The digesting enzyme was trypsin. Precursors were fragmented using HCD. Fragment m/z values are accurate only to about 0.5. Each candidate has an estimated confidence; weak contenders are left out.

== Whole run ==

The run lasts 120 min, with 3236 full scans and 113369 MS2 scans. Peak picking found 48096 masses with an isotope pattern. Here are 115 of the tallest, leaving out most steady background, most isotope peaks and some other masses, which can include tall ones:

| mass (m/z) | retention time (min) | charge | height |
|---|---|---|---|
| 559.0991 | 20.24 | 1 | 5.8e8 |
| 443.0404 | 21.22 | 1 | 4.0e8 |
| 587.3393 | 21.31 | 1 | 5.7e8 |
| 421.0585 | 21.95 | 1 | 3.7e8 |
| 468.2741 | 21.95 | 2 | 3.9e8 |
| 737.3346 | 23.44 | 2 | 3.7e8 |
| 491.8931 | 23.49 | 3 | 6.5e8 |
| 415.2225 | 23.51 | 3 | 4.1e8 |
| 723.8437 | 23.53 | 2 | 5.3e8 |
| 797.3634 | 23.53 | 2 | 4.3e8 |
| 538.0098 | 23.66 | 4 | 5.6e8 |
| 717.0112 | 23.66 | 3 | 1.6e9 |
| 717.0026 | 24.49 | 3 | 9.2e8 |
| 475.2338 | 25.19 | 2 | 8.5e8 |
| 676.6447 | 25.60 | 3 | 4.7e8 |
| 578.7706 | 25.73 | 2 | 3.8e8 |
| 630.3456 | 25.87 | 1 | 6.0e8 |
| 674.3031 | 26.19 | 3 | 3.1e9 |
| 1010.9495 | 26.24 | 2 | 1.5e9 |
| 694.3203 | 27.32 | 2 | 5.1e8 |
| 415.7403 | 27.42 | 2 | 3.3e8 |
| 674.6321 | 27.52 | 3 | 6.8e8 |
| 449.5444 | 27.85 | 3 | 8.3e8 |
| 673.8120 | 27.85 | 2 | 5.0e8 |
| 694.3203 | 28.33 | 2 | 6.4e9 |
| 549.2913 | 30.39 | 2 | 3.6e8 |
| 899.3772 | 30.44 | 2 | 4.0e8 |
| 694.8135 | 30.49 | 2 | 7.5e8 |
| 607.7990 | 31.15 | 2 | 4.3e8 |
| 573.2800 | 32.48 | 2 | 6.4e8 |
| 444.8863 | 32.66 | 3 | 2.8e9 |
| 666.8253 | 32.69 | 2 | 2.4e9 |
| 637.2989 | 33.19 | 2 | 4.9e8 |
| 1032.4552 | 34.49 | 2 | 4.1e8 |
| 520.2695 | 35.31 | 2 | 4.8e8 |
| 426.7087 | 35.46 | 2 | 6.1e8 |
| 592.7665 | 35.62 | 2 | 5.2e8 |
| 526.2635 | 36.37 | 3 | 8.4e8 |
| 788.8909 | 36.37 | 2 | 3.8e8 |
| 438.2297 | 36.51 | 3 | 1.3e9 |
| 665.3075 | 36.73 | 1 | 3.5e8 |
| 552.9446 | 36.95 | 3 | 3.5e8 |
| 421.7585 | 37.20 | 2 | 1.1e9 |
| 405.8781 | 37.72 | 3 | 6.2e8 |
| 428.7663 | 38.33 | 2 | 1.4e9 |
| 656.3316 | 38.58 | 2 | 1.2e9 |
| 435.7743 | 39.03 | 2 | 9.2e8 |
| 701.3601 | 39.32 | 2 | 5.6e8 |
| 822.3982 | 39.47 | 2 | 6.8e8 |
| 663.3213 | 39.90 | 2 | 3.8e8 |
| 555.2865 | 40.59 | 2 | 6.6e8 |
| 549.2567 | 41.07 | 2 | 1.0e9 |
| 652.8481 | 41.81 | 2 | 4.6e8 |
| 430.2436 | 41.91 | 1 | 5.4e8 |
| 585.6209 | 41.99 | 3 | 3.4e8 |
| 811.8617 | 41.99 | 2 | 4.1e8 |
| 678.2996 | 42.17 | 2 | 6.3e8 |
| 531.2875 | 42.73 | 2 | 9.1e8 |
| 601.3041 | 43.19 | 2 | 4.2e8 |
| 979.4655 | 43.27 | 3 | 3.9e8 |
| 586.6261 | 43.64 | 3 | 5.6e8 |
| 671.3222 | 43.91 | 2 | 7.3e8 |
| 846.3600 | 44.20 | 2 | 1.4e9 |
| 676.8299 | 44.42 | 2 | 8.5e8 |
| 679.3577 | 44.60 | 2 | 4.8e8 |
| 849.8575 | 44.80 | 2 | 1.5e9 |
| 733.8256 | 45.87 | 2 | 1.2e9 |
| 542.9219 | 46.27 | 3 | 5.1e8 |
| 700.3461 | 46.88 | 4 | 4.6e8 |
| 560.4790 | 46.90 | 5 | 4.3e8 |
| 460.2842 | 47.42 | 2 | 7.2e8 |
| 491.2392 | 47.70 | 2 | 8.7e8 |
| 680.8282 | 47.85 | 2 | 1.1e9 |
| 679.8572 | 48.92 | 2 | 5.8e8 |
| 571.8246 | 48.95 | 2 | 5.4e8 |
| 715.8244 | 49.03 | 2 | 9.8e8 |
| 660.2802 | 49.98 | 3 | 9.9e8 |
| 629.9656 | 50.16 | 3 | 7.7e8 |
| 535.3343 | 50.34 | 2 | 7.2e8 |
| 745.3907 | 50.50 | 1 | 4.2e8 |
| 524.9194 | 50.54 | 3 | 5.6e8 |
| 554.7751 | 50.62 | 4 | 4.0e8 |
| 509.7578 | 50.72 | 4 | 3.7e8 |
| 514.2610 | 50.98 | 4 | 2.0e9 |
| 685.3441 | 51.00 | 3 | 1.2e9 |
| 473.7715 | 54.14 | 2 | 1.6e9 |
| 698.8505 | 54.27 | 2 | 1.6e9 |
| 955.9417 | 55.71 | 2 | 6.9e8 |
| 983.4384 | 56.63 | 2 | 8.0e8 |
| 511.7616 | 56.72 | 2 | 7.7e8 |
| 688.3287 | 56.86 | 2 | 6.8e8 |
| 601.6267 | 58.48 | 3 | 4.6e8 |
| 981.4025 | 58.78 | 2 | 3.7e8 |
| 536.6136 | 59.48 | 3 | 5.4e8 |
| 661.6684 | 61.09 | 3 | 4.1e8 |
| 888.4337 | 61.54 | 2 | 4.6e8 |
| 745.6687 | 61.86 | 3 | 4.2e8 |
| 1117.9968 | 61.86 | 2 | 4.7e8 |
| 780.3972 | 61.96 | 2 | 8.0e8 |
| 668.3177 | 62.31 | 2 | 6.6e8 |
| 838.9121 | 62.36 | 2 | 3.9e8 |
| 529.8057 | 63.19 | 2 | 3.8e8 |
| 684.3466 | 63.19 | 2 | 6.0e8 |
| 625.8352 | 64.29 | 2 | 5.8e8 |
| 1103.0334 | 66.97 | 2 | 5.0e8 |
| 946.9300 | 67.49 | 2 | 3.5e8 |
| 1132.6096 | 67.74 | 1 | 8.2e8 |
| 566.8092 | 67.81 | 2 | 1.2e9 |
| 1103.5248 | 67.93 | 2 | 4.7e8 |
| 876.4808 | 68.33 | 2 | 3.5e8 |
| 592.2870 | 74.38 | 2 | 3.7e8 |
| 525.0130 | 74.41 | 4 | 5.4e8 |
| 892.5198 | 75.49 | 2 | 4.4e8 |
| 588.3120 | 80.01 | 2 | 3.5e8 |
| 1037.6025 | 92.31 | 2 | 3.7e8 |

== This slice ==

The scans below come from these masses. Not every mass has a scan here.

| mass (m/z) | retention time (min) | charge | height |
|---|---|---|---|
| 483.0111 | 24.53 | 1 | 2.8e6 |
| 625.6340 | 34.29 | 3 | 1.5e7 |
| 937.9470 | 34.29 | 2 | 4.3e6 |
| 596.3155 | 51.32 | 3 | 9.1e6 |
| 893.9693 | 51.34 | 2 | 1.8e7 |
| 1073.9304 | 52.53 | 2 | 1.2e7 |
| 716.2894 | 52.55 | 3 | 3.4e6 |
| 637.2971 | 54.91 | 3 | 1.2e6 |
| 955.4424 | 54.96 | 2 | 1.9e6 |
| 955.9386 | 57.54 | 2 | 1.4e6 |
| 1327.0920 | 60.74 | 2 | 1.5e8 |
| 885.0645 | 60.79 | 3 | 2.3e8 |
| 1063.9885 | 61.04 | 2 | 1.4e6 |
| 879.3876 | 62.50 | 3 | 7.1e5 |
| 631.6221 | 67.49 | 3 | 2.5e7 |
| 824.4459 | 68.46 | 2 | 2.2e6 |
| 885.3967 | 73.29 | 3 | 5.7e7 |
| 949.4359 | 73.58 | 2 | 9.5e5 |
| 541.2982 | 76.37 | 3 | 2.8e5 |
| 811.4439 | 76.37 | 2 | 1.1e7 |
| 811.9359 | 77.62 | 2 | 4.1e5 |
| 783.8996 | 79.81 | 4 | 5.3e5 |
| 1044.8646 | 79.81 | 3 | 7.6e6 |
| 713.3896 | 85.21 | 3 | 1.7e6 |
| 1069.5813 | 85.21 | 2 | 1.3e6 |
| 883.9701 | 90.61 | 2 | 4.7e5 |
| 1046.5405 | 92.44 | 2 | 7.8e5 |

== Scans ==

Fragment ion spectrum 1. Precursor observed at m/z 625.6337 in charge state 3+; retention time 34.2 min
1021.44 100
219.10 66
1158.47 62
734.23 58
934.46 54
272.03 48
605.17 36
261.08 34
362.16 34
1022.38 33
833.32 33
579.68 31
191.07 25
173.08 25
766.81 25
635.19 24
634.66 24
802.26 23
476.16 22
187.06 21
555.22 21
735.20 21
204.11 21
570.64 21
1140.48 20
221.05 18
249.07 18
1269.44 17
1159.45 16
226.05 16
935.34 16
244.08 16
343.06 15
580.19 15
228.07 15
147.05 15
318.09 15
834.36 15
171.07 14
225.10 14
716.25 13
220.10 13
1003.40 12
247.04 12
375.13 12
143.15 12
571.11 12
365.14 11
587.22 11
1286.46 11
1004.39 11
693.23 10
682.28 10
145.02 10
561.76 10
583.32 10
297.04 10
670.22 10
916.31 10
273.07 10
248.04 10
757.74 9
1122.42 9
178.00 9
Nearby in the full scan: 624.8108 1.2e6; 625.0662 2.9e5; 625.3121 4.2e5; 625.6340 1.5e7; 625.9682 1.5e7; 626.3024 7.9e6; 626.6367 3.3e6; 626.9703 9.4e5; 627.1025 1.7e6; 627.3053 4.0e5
Fragment annotation:
y1 +K: 147.05
y2 +G: 204.11
y3 +G: 261.08
y4 +T: 362.16
y5 +N: 476.16
y6 +E: 605.17
y7 +E: 734.23
y8 +V: 833.32
y9 +T: 934.46
y10 +S: 1021.44
y11 +H: 1158.47
y11²⁺: 579.68
y12 +Q: 1286.46
y13²⁺ +V: 693.23
y14²⁺ +F: 766.81
y15²⁺ +A: 802.26
b2 +GD: 173.08
b3 +V: 272.03
b4 +A: 343.06
y2-NH3: 187.06
y6-H2O: 587.22
y7-H2O: 716.25
y10-H2O: 1003.40
y11-H2O: 1140.48
a2: 145.02
a3 or y3-NH3: 244.08
b14²⁺ or y14-H2O²⁺: 757.74
y7 M+1: 735.20
y8 M+1: 834.36
y9 M+1: 935.34
y10 M+1: 1022.38
y11 M+1: 1159.45
Shortlist:
1) GDVAFVQHSTVEENTGGK (secure, 99%)

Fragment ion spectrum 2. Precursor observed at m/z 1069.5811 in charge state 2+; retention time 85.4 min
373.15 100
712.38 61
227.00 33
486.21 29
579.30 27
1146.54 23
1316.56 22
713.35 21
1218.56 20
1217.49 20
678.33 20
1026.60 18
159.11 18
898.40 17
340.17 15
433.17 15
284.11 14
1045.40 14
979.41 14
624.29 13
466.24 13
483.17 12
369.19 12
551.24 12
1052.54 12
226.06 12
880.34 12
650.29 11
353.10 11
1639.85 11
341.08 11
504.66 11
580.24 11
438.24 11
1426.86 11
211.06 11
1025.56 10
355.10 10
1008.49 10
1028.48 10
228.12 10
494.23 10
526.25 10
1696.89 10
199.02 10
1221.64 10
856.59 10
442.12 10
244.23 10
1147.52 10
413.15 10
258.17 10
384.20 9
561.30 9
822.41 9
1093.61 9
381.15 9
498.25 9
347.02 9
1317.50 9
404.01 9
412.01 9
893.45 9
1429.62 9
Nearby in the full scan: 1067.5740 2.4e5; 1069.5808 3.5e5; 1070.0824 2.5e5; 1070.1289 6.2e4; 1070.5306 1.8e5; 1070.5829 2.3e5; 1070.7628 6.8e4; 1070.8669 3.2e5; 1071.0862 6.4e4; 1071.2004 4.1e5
Fragment annotation:
y3 +PEK: 373.15
y4 +L: 486.21
y6 +PE: 712.38
y7 +W: 898.40
y8 +F: 1045.40
y9 +T: 1146.54
y10 +A: 1217.49
y11 +V: 1316.56
y12 +L: 1429.62
y14 +PL: 1639.85
y15 +G: 1696.89
b3 +DKP: 341.08
b4 +T: 442.12
b8: 822.41
b11 +VAT: 1093.61
b13 +FW: 1426.86
y2-H2O: 258.17
y3-H2O: 355.10
y7-H2O: 880.34
y8-NH3: 1028.48
b2-H2O: 226.06
b2-NH3: 227.00
b6-NH3: 579.30
a9: 893.45
W immonium: 159.11
b6-NH3 M+1: 580.24
y6 M+1: 713.35
y9 M+1: 1147.52
y11 M+1: 1317.50
Shortlist:
1) DKPTGPLLVATFWPELPEK (secure, 99%)

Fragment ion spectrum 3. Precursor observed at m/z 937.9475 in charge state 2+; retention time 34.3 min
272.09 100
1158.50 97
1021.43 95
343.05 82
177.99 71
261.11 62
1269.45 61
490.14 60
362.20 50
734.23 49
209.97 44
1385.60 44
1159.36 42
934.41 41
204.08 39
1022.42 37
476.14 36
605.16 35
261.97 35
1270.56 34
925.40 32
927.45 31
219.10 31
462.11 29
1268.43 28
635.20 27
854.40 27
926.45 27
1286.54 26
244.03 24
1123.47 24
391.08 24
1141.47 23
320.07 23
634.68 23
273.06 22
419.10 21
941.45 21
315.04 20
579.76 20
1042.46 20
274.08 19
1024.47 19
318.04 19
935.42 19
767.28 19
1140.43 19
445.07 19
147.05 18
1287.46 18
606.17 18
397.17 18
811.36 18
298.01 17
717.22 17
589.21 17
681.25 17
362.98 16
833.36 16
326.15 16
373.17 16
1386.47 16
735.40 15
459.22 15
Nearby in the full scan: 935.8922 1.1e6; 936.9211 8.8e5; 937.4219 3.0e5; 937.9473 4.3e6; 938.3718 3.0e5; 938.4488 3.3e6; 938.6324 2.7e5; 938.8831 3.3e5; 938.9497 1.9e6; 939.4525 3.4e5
The same neutral mass as scan 1, at another charge and at about the same time. The peaks in common include scan 1's y7, y8, y9, y10, y11, y11²⁺, y12 and y14²⁺.
Fragment annotation:
y1 +K: 147.05
y2 +G: 204.08
y3 +G: 261.11
y4 +T: 362.20
y5 +N: 476.14
y6 +E: 605.16
y7 +E: 734.23
y8 +V: 833.36
y9 +T: 934.41
y10 +S: 1021.43
y11 +H: 1158.50
y11²⁺: 579.76
y12 +Q: 1286.54
y13 +V: 1385.60
y14²⁺ +F: 767.28
b3 +GDV: 272.09
b4 +A: 343.05
b5 +F: 490.14
b6 +V: 589.21
b8 +QH: 854.40
b9 +S: 941.45
b10 +T: 1042.46
b11 +V: 1141.47
y11-H2O: 1140.43
b10-H2O: 1024.47
b11-H2O: 1123.47
a4: 315.04
a5: 462.11
a3 or y3-NH3: 244.03
b7 or y7-NH3: 717.22
y6 M+1: 606.17
y7 M+1: 735.40
y9 M+1: 935.42
y10 M+1: 1022.42
y11 M+1: 1159.36
y12 M+1: 1287.46
y13 M+1: 1386.47
Shortlist:
1) GDVAFVQHSTVEENTGGK (secure, 99%)

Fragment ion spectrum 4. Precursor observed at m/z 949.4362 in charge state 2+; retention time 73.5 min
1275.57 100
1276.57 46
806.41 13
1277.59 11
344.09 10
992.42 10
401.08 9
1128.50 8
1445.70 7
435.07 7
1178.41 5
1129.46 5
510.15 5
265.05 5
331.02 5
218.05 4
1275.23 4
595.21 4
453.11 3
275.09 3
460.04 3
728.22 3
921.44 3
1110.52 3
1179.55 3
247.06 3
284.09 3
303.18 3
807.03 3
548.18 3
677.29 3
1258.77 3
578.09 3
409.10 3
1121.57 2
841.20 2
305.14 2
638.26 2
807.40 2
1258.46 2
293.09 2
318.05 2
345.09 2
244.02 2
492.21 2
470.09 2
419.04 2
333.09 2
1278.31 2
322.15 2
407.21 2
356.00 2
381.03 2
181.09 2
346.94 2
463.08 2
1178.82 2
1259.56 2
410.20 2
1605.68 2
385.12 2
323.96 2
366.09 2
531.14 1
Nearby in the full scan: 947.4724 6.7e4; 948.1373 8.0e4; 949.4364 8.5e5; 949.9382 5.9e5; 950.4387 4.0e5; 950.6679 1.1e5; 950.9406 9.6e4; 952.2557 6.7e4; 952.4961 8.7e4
Fragment annotation:
y2 +RF: 322.15
y4 +LL: 548.18
y5 +E: 677.29
y6 +E: 806.41
y7 +D: 921.44
y8 +A: 992.42
y9 +E: 1121.57
y10 +G: 1178.41
y11 +P: 1275.57
y11²⁺: 638.26
y13 +GI: 1445.70
b2 +EY: 293.09
b3 +C[+57.0215]: 453.11
b4 +G: 510.15
y2-NH3: 305.14
y11-NH3: 1258.46
b2-H2O: 275.09
b3-H2O: 435.07
b4-H2O: 492.21
a2: 265.05
a5: 595.21
y11 M+1: 1276.57
Shortlist:
1) EYC[+57.0215]GIPGEADEELLRF (secure, 99%)

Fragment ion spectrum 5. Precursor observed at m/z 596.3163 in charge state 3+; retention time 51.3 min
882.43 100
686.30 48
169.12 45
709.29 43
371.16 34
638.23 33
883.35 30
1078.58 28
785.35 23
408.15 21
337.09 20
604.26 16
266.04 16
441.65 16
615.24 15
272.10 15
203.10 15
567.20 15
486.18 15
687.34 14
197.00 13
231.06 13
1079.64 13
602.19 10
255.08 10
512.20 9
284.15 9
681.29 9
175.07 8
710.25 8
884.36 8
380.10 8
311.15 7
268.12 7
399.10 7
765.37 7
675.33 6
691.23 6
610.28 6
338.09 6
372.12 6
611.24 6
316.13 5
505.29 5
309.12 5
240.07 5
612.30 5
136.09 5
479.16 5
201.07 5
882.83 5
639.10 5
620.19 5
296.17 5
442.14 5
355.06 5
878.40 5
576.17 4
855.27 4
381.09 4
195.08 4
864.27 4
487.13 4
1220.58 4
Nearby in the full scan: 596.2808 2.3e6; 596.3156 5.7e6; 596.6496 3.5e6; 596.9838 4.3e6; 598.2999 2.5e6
Fragment annotation:
y1 +R: 175.07
y2 +P: 272.10
y3 +V: 371.16
y4 +D: 486.18
y5 +E: 615.24
y6 +A: 686.30
y7 +V: 785.35
y8 +P: 882.43
y8²⁺: 441.65
y10 +PV: 1078.58
y12 +AA: 1220.58
b2 +TE: 231.06
b4 +AP: 399.10
b6 +PA: 567.20
b7 +A: 638.23
b8 +A: 709.29
y2-NH3: 255.08
b7-H2O: 620.19
b8-H2O: 691.23
a2: 203.10
a7: 610.28
a8: 681.29
b3-H2O or b6²⁺: 284.15
y3 M+1: 372.12
y4 M+1: 487.13
b7 M+1: 639.10
y6 M+1: 687.34
b8 M+1: 710.25
y10 M+1: 1079.64
Shortlist:
1) TEAPPAAAPVPVAEDVPR (secure, 99%)

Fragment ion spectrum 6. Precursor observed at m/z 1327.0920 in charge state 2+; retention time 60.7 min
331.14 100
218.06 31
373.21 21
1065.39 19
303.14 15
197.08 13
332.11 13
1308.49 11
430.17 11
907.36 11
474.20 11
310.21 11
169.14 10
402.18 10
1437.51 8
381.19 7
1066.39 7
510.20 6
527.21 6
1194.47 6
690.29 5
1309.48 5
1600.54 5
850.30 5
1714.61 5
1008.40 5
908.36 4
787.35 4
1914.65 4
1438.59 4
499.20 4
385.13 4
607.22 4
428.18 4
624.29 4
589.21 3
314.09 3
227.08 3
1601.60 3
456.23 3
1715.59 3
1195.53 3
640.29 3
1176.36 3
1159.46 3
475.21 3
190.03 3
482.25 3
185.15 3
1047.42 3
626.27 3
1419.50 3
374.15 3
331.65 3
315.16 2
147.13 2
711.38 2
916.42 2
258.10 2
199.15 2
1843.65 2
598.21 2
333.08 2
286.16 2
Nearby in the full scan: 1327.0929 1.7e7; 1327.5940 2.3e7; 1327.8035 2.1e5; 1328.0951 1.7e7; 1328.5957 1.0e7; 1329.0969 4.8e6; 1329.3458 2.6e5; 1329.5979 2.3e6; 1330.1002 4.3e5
Fragment annotation:
y1 +K: 147.13
y3 +PE: 373.21
y4 +T: 474.20
y5 +D: 589.21
y6 +T: 690.29
y7 +C[+57.0215]: 850.30
y8 +G: 907.36
y9 +T: 1008.40
y10 +G: 1065.39
y11 +E: 1194.47
y12 +N: 1308.49
y13 +E: 1437.51
y14 +Y: 1600.54
y15 +N: 1714.61
y16 +E: 1843.65
y17 +A: 1914.65
b2 +C[+57.0215]G: 218.06
b3 +L: 331.14
b4 +V: 430.17
b5 +P: 527.21
b6 +V: 626.27
y2-H2O: 258.10
y4-H2O: 456.23
y10-H2O: 1047.42
y11-H2O: 1176.36
y13-H2O: 1419.50
b3-NH3: 314.09
b5-NH3: 510.20
a2: 190.03
a3: 303.14
a4: 402.18
a5: 499.20
a6: 598.21
a7: 711.38
y3 M+1: 374.15
y4 M+1: 475.21
y8 M+1: 908.36
y10 M+1: 1066.39
y11 M+1: 1195.53
y12 M+1: 1309.48
y13 M+1: 1438.59
y14 M+1: 1601.60
y15 M+1: 1715.59
Shortlist:
1) C[+57.0215]GLVPVLAENYENEGTGC[+57.0215]TDTPEK (secure, 99%)

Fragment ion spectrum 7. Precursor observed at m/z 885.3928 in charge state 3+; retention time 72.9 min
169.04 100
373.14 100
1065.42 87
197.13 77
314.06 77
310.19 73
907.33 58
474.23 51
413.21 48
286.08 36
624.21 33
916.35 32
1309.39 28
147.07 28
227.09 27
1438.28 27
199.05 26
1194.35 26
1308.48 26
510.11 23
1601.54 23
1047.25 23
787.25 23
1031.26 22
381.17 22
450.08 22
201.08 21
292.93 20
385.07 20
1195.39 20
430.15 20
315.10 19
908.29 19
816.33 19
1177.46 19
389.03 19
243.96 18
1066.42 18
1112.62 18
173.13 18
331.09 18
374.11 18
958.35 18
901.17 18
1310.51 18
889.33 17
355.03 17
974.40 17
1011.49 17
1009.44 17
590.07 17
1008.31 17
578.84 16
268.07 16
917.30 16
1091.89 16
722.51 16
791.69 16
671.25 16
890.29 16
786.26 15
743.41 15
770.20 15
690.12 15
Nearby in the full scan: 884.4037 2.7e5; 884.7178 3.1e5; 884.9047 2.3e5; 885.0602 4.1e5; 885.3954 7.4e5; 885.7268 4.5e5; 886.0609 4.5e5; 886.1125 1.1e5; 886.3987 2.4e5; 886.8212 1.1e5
Fragment annotation:
y1 +K: 147.07
y3 +PE: 373.14
y4 +T: 474.23
y6 +TD: 690.12
y8 +GC[+57.0215]: 907.33
y9 +T: 1008.31
y10 +G: 1065.42
y11 +E: 1194.35
y12 +N[+0.9840]: 1309.39
y14 +YE: 1601.54
y17²⁺ +AEN: 958.35
b3 +C[+57.0215]GL: 331.09
b4 +V: 430.15
y8-H2O: 889.33
y11-NH3: 1177.46
b14-H2O²⁺: 786.26
y3 M+1: 374.11
y8 M+1: 908.29
y10 M+1: 1066.42
y11 M+1: 1195.39
y12 M+1: 1310.51
Shortlist:
1) C[+57.0215]GLVPVLAENYEN[+0.9840]EGTGC[+57.0215]TDTPEK (uncertain, 45%)
2) C[+57.0215]GLVPVLAEN[+0.9840]YENEGTGC[+57.0215]TDTPEK (uncertain, 40%)
Too few site-determining ions to place the modification firmly.

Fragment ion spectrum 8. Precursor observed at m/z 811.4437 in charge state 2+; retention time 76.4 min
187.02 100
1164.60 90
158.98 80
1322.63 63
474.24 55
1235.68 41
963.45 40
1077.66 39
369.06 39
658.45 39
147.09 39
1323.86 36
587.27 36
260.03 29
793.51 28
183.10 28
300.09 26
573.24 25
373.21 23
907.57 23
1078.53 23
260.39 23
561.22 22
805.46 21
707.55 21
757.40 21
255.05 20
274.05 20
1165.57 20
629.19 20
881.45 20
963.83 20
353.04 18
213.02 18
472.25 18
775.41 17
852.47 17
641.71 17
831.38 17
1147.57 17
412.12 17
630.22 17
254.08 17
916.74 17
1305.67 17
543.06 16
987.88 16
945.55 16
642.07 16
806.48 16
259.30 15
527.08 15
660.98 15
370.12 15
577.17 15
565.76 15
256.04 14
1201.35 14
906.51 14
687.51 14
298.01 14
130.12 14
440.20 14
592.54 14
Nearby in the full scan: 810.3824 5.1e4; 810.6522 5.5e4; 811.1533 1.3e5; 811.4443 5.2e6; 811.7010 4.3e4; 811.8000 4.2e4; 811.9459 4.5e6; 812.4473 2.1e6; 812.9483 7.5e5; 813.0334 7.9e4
Fragment annotation:
y1 +K: 147.09
y2 +L: 260.03
y3 +L: 373.21
y4 +T: 474.24
y5 +L: 587.27
y6 +A: 658.45
y7 +F: 805.46
y8 +T: 906.51
y9 +G: 963.45
y10 +N: 1077.66
y11 +S: 1164.60
y12 +A: 1235.68
y13 +S: 1322.63
b2 +DA: 187.02
b3 +L: 300.09
y1-NH3: 130.12
y9-H2O: 945.55
y11-NH3: 1147.57
y13-NH3: 1305.67
b4-H2O: 369.06
b5-H2O: 440.20
a2: 158.98
y10 M+1: 1078.53
y11 M+1: 1165.57
Shortlist:
1) DALSASNGTFALTLLK (secure, 99%)

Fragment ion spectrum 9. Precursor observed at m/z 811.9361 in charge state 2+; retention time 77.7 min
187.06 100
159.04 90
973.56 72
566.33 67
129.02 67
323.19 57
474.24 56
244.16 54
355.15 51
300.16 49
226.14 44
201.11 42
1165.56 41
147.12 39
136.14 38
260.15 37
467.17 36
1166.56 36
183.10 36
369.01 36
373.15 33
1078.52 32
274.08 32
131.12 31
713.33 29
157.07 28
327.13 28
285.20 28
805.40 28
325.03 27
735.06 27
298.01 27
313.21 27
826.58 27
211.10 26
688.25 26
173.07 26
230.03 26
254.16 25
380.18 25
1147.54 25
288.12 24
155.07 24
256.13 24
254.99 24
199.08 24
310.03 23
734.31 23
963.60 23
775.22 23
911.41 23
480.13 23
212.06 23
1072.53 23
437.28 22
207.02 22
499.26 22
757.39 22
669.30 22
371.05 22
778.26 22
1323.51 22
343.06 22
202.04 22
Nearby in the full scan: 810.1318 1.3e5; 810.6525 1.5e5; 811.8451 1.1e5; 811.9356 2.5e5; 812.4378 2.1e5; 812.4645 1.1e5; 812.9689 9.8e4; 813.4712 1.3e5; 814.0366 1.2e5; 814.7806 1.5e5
Relative to scan 8, this peptide measures about 0.98 Da heavier. Shared peaks include scan 8's b2, b3, y1, y2, y3, y4, y7 and y9.
Fragment annotation:
y1 +K: 147.12
y2 +L: 260.15
y3 +L: 373.15
y4 +T: 474.24
y7 +FAL: 805.40
y9 +GT: 963.60
y10 +N[+0.9840]: 1078.52
y11 +S: 1165.56
y13 +SA: 1323.51
b2 +DA: 187.06
b3 +L: 300.16
y1-H2O: 129.02
y3-H2O: 355.15
y11-H2O: 1147.54
a2: 159.04
y11 M+1: 1166.56
Shortlist:
1) DALSASN[+0.9840]GTFALTLLK (secure, 98%)

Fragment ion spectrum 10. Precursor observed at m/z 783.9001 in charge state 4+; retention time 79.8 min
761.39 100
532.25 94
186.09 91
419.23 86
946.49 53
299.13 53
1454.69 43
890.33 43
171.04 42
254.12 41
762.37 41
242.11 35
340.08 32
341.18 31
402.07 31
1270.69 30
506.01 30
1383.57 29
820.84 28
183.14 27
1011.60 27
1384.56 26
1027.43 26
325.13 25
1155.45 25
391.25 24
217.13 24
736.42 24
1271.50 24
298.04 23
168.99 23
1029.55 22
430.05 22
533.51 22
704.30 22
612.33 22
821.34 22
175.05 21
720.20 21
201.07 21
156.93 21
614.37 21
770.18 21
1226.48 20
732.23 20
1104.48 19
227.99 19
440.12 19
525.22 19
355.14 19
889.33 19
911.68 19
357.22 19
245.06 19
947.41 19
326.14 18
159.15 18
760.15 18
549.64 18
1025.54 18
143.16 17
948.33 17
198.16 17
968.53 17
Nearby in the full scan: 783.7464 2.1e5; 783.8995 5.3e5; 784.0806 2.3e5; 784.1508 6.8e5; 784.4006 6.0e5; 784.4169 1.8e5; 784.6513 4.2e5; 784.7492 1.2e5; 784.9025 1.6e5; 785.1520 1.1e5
Fragment annotation:
y1 +R: 175.05
y3 +PF: 419.23
y4 +I: 532.25
y6 +GD: 704.30
y7 +G: 761.39
y8 +Q: 889.33
y9 +G: 946.49
y11 +GT: 1104.48
b2 +AN: 186.09
b3 +L: 299.13
y10-H2O: 1029.55
b2-NH3: 168.99
b10-NH3: 1025.54
y7 M+1: 762.37
y9 M+1: 947.41
Shortlist:
1) ANLLSPFGKNPELQVDFGTGTGQGGDIPFR (probable, 90%)

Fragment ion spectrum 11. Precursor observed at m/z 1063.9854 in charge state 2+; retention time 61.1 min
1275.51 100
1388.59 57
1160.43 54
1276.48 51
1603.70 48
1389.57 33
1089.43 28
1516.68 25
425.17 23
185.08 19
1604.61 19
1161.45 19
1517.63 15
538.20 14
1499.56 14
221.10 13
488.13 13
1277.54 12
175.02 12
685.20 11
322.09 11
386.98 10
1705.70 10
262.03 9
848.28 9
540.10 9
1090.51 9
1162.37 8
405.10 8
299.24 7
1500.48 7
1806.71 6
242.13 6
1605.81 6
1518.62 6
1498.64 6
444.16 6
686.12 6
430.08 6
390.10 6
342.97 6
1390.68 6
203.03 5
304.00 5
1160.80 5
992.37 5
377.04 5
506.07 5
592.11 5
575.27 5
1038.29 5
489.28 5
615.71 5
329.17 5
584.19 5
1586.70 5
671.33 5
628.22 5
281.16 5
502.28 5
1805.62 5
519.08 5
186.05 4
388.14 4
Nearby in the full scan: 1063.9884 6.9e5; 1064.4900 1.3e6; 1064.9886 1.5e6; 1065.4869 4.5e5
Fragment annotation:
y1 +R: 175.02
y2 +S: 262.03
y3 +Y: 425.17
y4 +L: 538.20
y5 +F: 685.20
y6 +Y: 848.28
y8 +GS: 992.37
y9 +D[-18.0106]: 1089.43
y10 +A: 1160.43
y11 +D: 1275.51
y12 +L: 1388.59
y13 +Q: 1516.68
y14 +S: 1603.70
b2 +YG: 221.10
b3 +T: 322.09
b10: 1038.29
y13-H2O: 1498.64
y13-NH3: 1499.56
y14-NH3: 1586.70
b2-H2O: 203.03
b3-H2O: 304.00
b4-H2O: 405.10
b5-H2O: 506.07
y5 M+1: 686.12
y9 M+1: 1090.51
y11 M+1: 1276.48
y12 M+1: 1389.57
y13-NH3 M+1: 1500.48
y13 M+1: 1517.63
y14 M+1: 1604.61
Shortlist:
1) YGTTTSQLDAD[-18.0106]GSYFLYSR (probable, 85%)

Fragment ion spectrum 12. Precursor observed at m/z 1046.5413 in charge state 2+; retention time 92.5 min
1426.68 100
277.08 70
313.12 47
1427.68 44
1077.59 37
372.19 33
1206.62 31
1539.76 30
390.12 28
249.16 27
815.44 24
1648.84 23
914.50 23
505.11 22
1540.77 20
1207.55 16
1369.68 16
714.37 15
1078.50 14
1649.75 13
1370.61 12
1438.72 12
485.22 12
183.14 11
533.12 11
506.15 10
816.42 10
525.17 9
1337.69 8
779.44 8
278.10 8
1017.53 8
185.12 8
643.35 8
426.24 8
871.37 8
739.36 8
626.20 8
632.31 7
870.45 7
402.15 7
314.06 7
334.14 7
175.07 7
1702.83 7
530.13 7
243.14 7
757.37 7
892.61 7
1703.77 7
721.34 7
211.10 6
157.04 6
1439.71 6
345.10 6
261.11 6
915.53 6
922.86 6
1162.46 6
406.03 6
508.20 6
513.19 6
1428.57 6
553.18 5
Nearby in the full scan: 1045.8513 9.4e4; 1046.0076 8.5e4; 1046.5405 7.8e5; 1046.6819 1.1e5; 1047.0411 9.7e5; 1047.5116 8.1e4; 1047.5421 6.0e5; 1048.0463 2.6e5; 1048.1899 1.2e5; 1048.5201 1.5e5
Fragment annotation:
y1 +R: 175.07
y3 +NL: 402.15
y5 +LQ: 643.35
y6 +A: 714.37
y7 +T: 815.44
y8 +V: 914.50
y9 +Y: 1077.59
y10 +E: 1206.62
y11 +Y: 1369.68
y12 +G: 1426.68
y13 +L: 1539.76
y14 +Y: 1702.83
b2 +FE: 277.08
b3 +L: 390.12
b4 +Y: 553.18
y1-H2O: 157.04
y4-NH3: 513.19
b3-H2O: 372.19
a2: 249.16
a4: 525.17
y7 M+1: 816.42
y8 M+1: 915.53
y9 M+1: 1078.50
y10 M+1: 1207.55
y11 M+1: 1370.61
y12 M+1: 1427.68
y13 M+1: 1540.77
y14 M+1: 1703.77
Shortlist:
1) FELYLGYEYVTALQNLR (secure, 99%)

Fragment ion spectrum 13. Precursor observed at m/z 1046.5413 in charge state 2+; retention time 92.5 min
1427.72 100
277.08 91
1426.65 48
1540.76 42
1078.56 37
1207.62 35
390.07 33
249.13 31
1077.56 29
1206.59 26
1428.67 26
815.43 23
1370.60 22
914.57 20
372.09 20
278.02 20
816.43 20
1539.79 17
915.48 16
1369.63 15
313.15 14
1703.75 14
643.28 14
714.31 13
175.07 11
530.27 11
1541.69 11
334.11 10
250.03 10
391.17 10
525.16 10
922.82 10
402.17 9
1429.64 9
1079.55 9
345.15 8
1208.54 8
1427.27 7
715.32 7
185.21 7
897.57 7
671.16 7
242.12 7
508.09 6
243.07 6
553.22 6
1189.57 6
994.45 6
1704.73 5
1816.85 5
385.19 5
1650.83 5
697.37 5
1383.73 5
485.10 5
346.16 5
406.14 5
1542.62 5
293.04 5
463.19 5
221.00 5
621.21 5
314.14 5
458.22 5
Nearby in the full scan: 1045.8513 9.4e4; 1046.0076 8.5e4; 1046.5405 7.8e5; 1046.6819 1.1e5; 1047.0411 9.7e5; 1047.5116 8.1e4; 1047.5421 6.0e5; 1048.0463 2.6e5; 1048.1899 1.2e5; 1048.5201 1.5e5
Same precursor as scan 12 and at about the same time. The peaks in common include that scan's y6, y7, y8, y9, y10, y11, y12 and y13.
Fragment annotation:
y1 +R: 175.07
y3 +NL: 402.17
y4 +Q: 530.27
y5 +L: 643.28
y6 +A: 714.31
y7 +T: 815.43
y8 +V: 914.57
y8²⁺: 458.22
y9 +Y: 1077.56
y10 +E: 1206.59
y11 +Y: 1369.63
y12 +G: 1426.65
y13 +L: 1539.79
b2 +FE: 277.08
b3 +L: 390.07
b4 +Y: 553.22
y3-NH3: 385.19
y6-NH3: 697.37
y8-NH3: 897.57
y10-NH3: 1189.57
b3-H2O: 372.09
a2: 249.13
a4: 525.16
b3 M+1: 391.17
y6 M+1: 715.32
Shortlist:
1) FELYLGYEYVTALQNLR (secure, 99%)

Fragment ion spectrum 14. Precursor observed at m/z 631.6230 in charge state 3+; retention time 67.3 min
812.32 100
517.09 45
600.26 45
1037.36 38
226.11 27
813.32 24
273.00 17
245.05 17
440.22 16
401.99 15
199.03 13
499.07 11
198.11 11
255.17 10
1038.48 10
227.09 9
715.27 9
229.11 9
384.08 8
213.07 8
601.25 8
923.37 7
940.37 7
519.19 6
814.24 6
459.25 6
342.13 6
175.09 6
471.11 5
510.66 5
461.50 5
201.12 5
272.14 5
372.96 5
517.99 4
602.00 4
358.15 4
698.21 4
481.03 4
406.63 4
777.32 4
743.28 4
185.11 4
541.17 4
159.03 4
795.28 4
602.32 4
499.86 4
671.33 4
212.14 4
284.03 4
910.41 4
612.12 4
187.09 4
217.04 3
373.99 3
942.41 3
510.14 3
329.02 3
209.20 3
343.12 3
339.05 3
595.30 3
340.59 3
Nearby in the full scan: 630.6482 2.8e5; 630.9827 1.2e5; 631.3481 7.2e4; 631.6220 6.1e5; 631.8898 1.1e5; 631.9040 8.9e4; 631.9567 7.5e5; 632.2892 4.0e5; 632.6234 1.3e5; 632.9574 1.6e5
Fragment annotation:
y1 +R: 175.09
y2 +P: 272.14
y4 +PA: 440.22
y5 +C[+57.0215]: 600.26
y6 +D: 715.27
y6²⁺: 358.15
y7 +P: 812.32
y7²⁺: 406.63
y8 +Q: 940.37
y9 +P: 1037.36
y9²⁺: 519.19
b2 +C[+39.9949]E: 273.00
b3 +E: 401.99
b4 +D: 517.09
b6 +LL: 743.28
b9²⁺ +LPQ: 541.17
y2-NH3: 255.17
y6-NH3: 698.21
y7-NH3: 795.28
y8-NH3: 923.37
b3-H2O: 384.08
b4-H2O: 499.07
b5-H2O: 612.12
a2: 245.05
b4 M+1: 517.99
y5 M+1: 601.25
y7 M+1: 813.32
y9 M+1: 1038.48
Shortlist:
1) C[+39.9949]EEDLLLPQPDC[+57.0215]PAPR (favoured, 75%)

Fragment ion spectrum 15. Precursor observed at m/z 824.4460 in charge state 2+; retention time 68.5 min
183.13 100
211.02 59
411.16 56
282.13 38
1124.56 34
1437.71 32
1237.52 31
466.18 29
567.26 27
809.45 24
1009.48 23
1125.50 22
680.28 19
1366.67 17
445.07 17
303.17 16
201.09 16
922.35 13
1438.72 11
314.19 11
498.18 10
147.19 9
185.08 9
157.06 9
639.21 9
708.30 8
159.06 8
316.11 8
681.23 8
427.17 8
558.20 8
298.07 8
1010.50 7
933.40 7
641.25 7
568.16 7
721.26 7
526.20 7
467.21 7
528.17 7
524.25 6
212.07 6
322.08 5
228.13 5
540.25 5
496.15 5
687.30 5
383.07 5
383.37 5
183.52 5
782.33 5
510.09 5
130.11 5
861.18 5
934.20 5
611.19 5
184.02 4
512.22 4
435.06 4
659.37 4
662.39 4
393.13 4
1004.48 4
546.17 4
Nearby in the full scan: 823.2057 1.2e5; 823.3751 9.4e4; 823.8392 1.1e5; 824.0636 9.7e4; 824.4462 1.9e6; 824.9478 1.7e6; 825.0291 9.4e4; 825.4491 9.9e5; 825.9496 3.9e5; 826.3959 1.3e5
Fragment annotation:
y1 +K: 147.19
y3 +GV: 303.17
y4 +Y: 466.18
y5 +T: 567.26
y6 +L: 680.28
y7 +E: 809.45
y8 +I: 922.35
y9 +S: 1009.48
y10 +D: 1124.56
y11 +I: 1237.52
y12 +E: 1366.67
y13 +A: 1437.71
b2 +PL: 211.02
b3 +A: 282.13
b4 +E: 411.16
b5 +I: 524.25
b6 +D: 639.21
y1-NH3: 130.11
y2-H2O: 228.13
y6-H2O: 662.39
b4-H2O: 393.13
b7-H2O: 708.30
a2: 183.13
a6: 611.19
y4 M+1: 467.21
y5 M+1: 568.16
y6 M+1: 681.23
y9 M+1: 1010.50
y10 M+1: 1125.50
y13 M+1: 1438.72
Shortlist:
1) PLAEIDSIELTYGVK (secure, 99%)

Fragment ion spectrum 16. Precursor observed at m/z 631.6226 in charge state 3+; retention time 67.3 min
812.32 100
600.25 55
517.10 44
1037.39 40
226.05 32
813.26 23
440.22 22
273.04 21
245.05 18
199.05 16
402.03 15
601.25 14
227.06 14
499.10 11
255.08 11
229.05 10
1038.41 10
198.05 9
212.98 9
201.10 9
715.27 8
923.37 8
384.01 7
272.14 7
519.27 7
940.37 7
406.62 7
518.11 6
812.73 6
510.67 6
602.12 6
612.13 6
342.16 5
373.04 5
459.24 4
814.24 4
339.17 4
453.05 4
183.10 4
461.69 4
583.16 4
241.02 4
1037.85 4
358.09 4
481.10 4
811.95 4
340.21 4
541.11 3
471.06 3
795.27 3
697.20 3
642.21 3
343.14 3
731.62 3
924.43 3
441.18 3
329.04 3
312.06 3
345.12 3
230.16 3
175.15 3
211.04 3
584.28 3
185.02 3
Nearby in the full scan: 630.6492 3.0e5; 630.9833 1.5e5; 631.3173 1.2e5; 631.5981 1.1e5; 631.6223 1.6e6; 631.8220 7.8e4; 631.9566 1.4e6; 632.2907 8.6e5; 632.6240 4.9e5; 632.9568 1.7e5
Fragment annotation:
y1 +R: 175.15
y2 +P: 272.14
y4 +PA: 440.22
y5 +C[+57.0215]: 600.25
y6 +D: 715.27
y6²⁺: 358.09
y7 +P: 812.32
y7²⁺: 406.62
y8 +Q: 940.37
y9 +P: 1037.39
y9²⁺: 519.27
b2 +C[+39.9949]E: 273.04
b3 +E: 402.03
b4 +D: 517.10
y7-NH3: 795.27
y8-NH3: 923.37
b3-H2O: 384.01
b4-H2O: 499.10
b5-H2O: 612.13
a2: 245.05
y2-NH3 or b2-H2O: 255.08
y4 M+1: 441.18
b4 M+1: 518.11
y5 M+1: 601.25
y8-NH3 M+1: 924.43
Shortlist:
1) C[+39.9949]EEDLLLPQPDC[+57.0215]PAPR (favoured, 75%)

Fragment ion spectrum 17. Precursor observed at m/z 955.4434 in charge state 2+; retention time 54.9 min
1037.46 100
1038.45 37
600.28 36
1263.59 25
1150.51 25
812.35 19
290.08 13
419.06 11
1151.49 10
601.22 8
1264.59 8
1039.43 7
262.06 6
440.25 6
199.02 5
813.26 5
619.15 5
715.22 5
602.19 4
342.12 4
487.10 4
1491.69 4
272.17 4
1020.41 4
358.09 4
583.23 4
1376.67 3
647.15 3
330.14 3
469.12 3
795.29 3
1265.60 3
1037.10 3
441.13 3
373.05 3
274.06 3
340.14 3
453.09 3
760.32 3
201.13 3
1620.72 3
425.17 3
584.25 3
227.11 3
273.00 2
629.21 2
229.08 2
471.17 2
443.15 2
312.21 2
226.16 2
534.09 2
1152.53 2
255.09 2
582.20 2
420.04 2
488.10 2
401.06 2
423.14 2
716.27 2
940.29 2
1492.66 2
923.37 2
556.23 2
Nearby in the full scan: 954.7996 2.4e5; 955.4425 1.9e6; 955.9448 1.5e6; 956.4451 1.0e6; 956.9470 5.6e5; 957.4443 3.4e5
Fragment annotation:
y2 +PR: 272.17
y4 +PA: 440.25
y5 +C[+57.0215]: 600.28
y6 +D: 715.22
y7 +P: 812.35
y9 +PQ: 1037.46
y10 +L: 1150.51
y11 +L: 1263.59
y12 +L: 1376.67
y13 +D: 1491.69
b2 +C[+57.0215]E: 290.08
b3 +E: 419.06
b4 +D: 534.09
b5 +L: 647.15
b6 +L: 760.32
y2-NH3: 255.09
y4-NH3: 423.14
y5-H2O: 582.20
y5-NH3: 583.23
y7-NH3: 795.29
y8-NH3: 923.37
y9-NH3: 1020.41
b3-H2O: 401.06
b5-H2O: 629.21
a2: 262.06
a5: 619.15
b3 M+1: 420.04
y5 M+1: 601.22
y6 M+1: 716.27
y7 M+1: 813.26
y9 M+1: 1038.45
y10 M+1: 1151.49
y11 M+1: 1264.59
y13 M+1: 1492.66
Shortlist:
1) C[+57.0215]EEDLLLPQPDC[+57.0215]PAPR (secure, 99%)

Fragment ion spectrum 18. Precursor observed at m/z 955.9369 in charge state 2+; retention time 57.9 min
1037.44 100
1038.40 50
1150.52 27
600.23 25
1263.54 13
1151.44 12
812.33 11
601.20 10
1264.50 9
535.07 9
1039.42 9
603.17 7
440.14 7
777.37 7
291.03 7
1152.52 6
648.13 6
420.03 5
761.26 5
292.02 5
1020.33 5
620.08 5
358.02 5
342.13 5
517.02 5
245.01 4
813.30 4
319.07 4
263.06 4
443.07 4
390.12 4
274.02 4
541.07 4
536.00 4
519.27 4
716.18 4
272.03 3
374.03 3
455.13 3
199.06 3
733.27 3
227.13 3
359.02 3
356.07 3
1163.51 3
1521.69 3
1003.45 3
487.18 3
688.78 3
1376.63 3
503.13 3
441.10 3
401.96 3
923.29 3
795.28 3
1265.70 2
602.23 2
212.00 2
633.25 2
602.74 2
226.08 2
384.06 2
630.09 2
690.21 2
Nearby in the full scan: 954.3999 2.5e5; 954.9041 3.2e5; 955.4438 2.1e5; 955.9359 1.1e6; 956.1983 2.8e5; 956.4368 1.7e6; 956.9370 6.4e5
Fragment annotation: nothing assigned
Shortlist: no confident match

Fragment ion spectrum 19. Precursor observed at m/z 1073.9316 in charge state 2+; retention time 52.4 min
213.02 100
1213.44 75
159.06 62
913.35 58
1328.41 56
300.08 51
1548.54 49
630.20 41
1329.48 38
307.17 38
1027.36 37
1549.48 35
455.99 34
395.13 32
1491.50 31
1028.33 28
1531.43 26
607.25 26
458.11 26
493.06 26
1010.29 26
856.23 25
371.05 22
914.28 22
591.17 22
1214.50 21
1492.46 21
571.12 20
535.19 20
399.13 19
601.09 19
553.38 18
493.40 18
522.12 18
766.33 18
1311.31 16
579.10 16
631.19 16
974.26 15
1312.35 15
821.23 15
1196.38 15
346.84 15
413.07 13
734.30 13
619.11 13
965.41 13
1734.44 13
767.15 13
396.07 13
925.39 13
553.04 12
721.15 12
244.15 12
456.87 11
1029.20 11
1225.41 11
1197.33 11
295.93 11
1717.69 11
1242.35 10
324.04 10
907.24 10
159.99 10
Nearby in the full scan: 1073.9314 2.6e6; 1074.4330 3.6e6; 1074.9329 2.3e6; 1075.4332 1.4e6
Fragment annotation:
y2 +C[+57.0215]K: 307.17
y3 +W: 493.06
y4 +H: 630.20
y6 +PE: 856.23
y7 +G: 913.35
y8 +N: 1027.36
y10 +GE: 1213.44
y10²⁺: 607.25
y11 +D: 1328.41
y12 +Y: 1491.50
y13 +G: 1548.54
y15²⁺ +DW: 925.39
b4: 413.07
y8-NH3: 1010.29
y10-NH3: 1196.38
y13-NH3: 1531.43
y14-NH3: 1717.69
b4-H2O: 395.13
a5: 571.12
W immonium: 159.06
y4 M+1: 631.19
y7 M+1: 914.28
y8 M+1: 1028.33
y10-NH3 M+1: 1197.33
y10 M+1: 1214.50
y11 M+1: 1329.48
y12 M+1: 1492.46
y13 M+1: 1549.48
Shortlist:
1) [+42.0106]-ASPDWGYDGENGPEHWC[+57.0215]K (secure, 99%)

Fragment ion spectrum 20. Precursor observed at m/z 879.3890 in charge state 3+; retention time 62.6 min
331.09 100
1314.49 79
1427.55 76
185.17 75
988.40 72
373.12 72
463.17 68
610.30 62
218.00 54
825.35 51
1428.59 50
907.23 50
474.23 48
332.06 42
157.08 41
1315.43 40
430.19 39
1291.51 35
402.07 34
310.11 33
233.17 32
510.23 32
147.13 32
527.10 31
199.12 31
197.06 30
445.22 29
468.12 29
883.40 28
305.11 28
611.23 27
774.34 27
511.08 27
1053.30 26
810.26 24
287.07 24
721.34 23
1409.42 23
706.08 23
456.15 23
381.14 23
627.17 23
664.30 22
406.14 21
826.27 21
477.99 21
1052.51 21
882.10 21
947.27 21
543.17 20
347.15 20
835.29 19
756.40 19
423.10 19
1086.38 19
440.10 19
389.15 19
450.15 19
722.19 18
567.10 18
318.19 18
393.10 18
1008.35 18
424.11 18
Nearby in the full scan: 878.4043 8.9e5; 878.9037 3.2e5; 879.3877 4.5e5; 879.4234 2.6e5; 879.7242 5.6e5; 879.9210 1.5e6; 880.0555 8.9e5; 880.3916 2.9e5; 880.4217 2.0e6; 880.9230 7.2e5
Against scan 6, this peptide measures about 17.02 Da lighter. Shared peaks include that scan's b2, b3, b4, y1, y3, y4, y8 and y9. Shifted by that mass: that scan's y12 to 1291.51.
Fragment annotation:
y1 +K: 147.13
y3 +PE: 373.12
y4 +T: 474.23
y8: 907.23
y9 +T: 1008.35
y12 +N[-17.0265]EG: 1291.51
b2 +C[+57.0215]G: 218.00
b3 +L: 331.09
b4 +V: 430.19
b8: 810.26
y4-H2O: 456.15
b7-H2O: 721.34
b12-H2O²⁺: 664.30
Shortlist:
1) C[+57.0215]GLVPVLAENYEN[-17.0265]EGTGC[+57.0215]TDTPEK (uncertain, 60%)
2) C[+57.0215]GLVPVLAEN[-17.0265]YENEGTGC[+57.0215]TDTPEK (outside chance, 10%)
Too few site-determining ions to place the modification firmly.

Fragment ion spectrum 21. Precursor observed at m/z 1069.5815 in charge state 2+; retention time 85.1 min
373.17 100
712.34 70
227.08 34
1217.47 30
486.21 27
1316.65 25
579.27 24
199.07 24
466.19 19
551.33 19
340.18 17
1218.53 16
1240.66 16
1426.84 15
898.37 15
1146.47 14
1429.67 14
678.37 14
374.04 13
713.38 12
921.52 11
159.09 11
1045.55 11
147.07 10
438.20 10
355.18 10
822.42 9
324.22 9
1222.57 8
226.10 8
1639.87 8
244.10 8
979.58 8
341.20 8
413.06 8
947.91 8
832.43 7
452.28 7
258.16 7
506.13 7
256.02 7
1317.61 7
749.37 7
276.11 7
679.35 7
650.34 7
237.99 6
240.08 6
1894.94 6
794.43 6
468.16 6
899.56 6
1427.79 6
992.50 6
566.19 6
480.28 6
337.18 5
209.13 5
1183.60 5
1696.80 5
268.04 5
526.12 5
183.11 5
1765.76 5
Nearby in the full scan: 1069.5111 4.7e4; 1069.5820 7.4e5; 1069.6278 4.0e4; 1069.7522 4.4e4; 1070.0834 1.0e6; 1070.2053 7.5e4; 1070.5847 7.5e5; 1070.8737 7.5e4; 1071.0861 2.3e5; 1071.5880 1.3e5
Same precursor as scan 2 and at about the same time. The peaks in common include that scan's y7, y8, y9, y10, y11, y12, y14 and y15.
Fragment annotation:
y1 +K: 147.07
y2 +E: 276.11
y3 +P: 373.17
y4 +L: 486.21
y6 +PE: 712.34
y7 +W: 898.37
y8 +F: 1045.55
y9 +T: 1146.47
y10 +A: 1217.47
y11 +V: 1316.65
y12 +L: 1429.67
y14 +PL: 1639.87
y15 +G: 1696.80
y17 +PT: 1894.94
y17²⁺: 947.91
b2 +DK: 244.10
b8: 822.42
b9 +V: 921.52
b10 +A: 992.50
b12 +TF: 1240.66
b13 +W: 1426.84
b16 +PEL: 1765.76
y2-H2O: 258.16
y3-H2O: 355.18
y4-H2O: 468.16
b2-H2O: 226.10
b2-NH3: 227.08
b3-NH3: 324.22
b6-NH3: 579.27
b12-H2O: 1222.57
a8: 794.43
W immonium: 159.09
y3 M+1: 374.04
y6 M+1: 713.38
y10 M+1: 1218.53
y11 M+1: 1317.61
b13 M+1: 1427.79
Shortlist:
1) DKPTGPLLVATFWPELPEK (secure, 99%)

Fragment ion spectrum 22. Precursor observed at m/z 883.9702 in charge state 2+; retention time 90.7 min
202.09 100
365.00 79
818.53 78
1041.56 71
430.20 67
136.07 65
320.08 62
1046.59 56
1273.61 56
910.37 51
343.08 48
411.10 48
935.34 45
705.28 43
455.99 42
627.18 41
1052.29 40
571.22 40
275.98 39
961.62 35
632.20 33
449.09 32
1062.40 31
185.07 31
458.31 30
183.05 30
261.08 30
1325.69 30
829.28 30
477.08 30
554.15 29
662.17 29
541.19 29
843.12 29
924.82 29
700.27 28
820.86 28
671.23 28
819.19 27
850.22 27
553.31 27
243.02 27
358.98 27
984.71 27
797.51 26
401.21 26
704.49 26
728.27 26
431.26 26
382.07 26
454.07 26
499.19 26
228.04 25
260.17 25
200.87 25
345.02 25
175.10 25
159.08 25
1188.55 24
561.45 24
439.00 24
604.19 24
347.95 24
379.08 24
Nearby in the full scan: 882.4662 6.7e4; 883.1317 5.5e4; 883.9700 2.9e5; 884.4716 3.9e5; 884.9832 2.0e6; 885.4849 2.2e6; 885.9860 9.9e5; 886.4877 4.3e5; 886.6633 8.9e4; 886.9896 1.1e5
Fragment annotation:
y2 +IK: 260.17
y4 +LG: 430.20
y6 +FQ: 705.28
y7 +L: 818.53
y9 +DI: 1046.59
y11 +LN: 1273.61
b2 +SN: 202.09
b3 +Y: 365.00
b9: 1062.40
y2-NH3: 243.02
y5-NH3: 541.19
b3-NH3: 347.95
b4-NH3: 477.08
b7-NH3: 819.19
Y immonium: 136.07
y4 M+1: 431.26
Shortlist:
1) SNYELNDILFQLGIK (secure, 99%)

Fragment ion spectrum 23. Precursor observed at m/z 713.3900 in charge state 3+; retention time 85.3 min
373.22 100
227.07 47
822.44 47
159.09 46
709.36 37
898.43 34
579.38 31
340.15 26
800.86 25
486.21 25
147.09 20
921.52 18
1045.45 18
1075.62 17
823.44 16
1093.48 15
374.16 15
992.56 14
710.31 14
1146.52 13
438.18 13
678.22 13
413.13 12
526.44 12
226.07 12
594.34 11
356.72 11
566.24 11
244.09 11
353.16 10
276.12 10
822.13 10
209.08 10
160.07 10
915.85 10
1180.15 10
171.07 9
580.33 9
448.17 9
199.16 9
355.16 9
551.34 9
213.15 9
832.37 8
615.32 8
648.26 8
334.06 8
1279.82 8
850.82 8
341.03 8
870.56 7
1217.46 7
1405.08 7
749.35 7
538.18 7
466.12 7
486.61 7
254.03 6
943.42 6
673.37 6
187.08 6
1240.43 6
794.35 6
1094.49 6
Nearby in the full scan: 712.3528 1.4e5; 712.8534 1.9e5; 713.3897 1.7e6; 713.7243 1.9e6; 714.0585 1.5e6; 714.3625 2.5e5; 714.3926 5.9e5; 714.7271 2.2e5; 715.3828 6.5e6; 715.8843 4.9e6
The same neutral mass as scan 21, in a different charge state and at about the same time. The peaks in common include that scan's y1, y2, y3, y4, y7, y8, y9 and y10.
Fragment annotation:
y1 +K: 147.09
y2 +E: 276.12
y3 +P: 373.22
y3²⁺: 187.08
y4 +L: 486.21
y5 +E: 615.32
y6²⁺ +P: 356.72
y7 +W: 898.43
y8 +F: 1045.45
y9 +T: 1146.52
y10 +A: 1217.46
b2 +DK: 244.09
b3²⁺ +P: 171.07
b7: 709.36
b8 +L: 822.44
b9 +V: 921.52
b10 +A: 992.56
b11 +T: 1093.48
b2-H2O: 226.07
b2-NH3: 227.07
b11-H2O: 1075.62
b11-H2O²⁺: 538.18
a8: 794.35
y3-H2O or b7²⁺: 355.16
W immonium: 159.09
y3 M+1: 374.16
b7 M+1: 710.31
b8 M+1: 823.44
b11 M+1: 1094.49
Shortlist:
1) DKPTGPLLVATFWPELPEK (secure, 99%)

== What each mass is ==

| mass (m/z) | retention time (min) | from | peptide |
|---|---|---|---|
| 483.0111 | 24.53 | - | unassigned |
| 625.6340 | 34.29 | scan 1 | GDVAFVQHSTVEENTGGK |
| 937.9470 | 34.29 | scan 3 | GDVAFVQHSTVEENTGGK |
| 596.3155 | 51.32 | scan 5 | TEAPPAAAPVPVAEDVPR |
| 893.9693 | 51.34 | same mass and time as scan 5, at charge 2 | TEAPPAAAPVPVAEDVPR |
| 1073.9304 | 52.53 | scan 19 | [+42.0106]-ASPDWGYDGENGPEHWC[+57.0215]K |
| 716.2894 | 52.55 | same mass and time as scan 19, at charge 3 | [+42.0106]-ASPDWGYDGENGPEHWC[+57.0215]K |
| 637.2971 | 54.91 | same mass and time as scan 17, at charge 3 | C[+57.0215]EEDLLLPQPDC[+57.0215]PAPR |
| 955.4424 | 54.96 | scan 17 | C[+57.0215]EEDLLLPQPDC[+57.0215]PAPR |
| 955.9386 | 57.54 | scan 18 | unassigned |
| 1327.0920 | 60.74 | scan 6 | C[+57.0215]GLVPVLAENYENEGTGC[+57.0215]TDTPEK |
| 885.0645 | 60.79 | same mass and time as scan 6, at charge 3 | C[+57.0215]GLVPVLAENYENEGTGC[+57.0215]TDTPEK |
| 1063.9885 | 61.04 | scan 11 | YGTTTSQLDAD[-18.0106]GSYFLYSR |
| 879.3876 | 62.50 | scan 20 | C[+57.0215]GLVPVLAENYEN[-17.0265]EGTGC[+57.0215]TDTPEK (uncertain) |
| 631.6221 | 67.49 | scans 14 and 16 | C[+39.9949]EEDLLLPQPDC[+57.0215]PAPR (uncertain) |
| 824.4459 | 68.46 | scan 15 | PLAEIDSIELTYGVK |
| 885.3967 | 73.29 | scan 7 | C[+57.0215]GLVPVLAENYEN[+0.9840]EGTGC[+57.0215]TDTPEK (site uncertain) |
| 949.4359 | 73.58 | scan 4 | EYC[+57.0215]GIPGEADEELLRF |
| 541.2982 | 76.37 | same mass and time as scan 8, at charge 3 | DALSASNGTFALTLLK |
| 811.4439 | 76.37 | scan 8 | DALSASNGTFALTLLK |
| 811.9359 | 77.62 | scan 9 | DALSASN[+0.9840]GTFALTLLK |
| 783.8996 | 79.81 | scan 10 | ANLLSPFGKNPELQVDFGTGTGQGGDIPFR |
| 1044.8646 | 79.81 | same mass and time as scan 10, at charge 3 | ANLLSPFGKNPELQVDFGTGTGQGGDIPFR |
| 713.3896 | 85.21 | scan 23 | DKPTGPLLVATFWPELPEK |
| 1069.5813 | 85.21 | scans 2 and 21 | DKPTGPLLVATFWPELPEK |
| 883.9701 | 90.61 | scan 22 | SNYELNDILFQLGIK |
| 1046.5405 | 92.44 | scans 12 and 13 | FELYLGYEYVTALQNLR |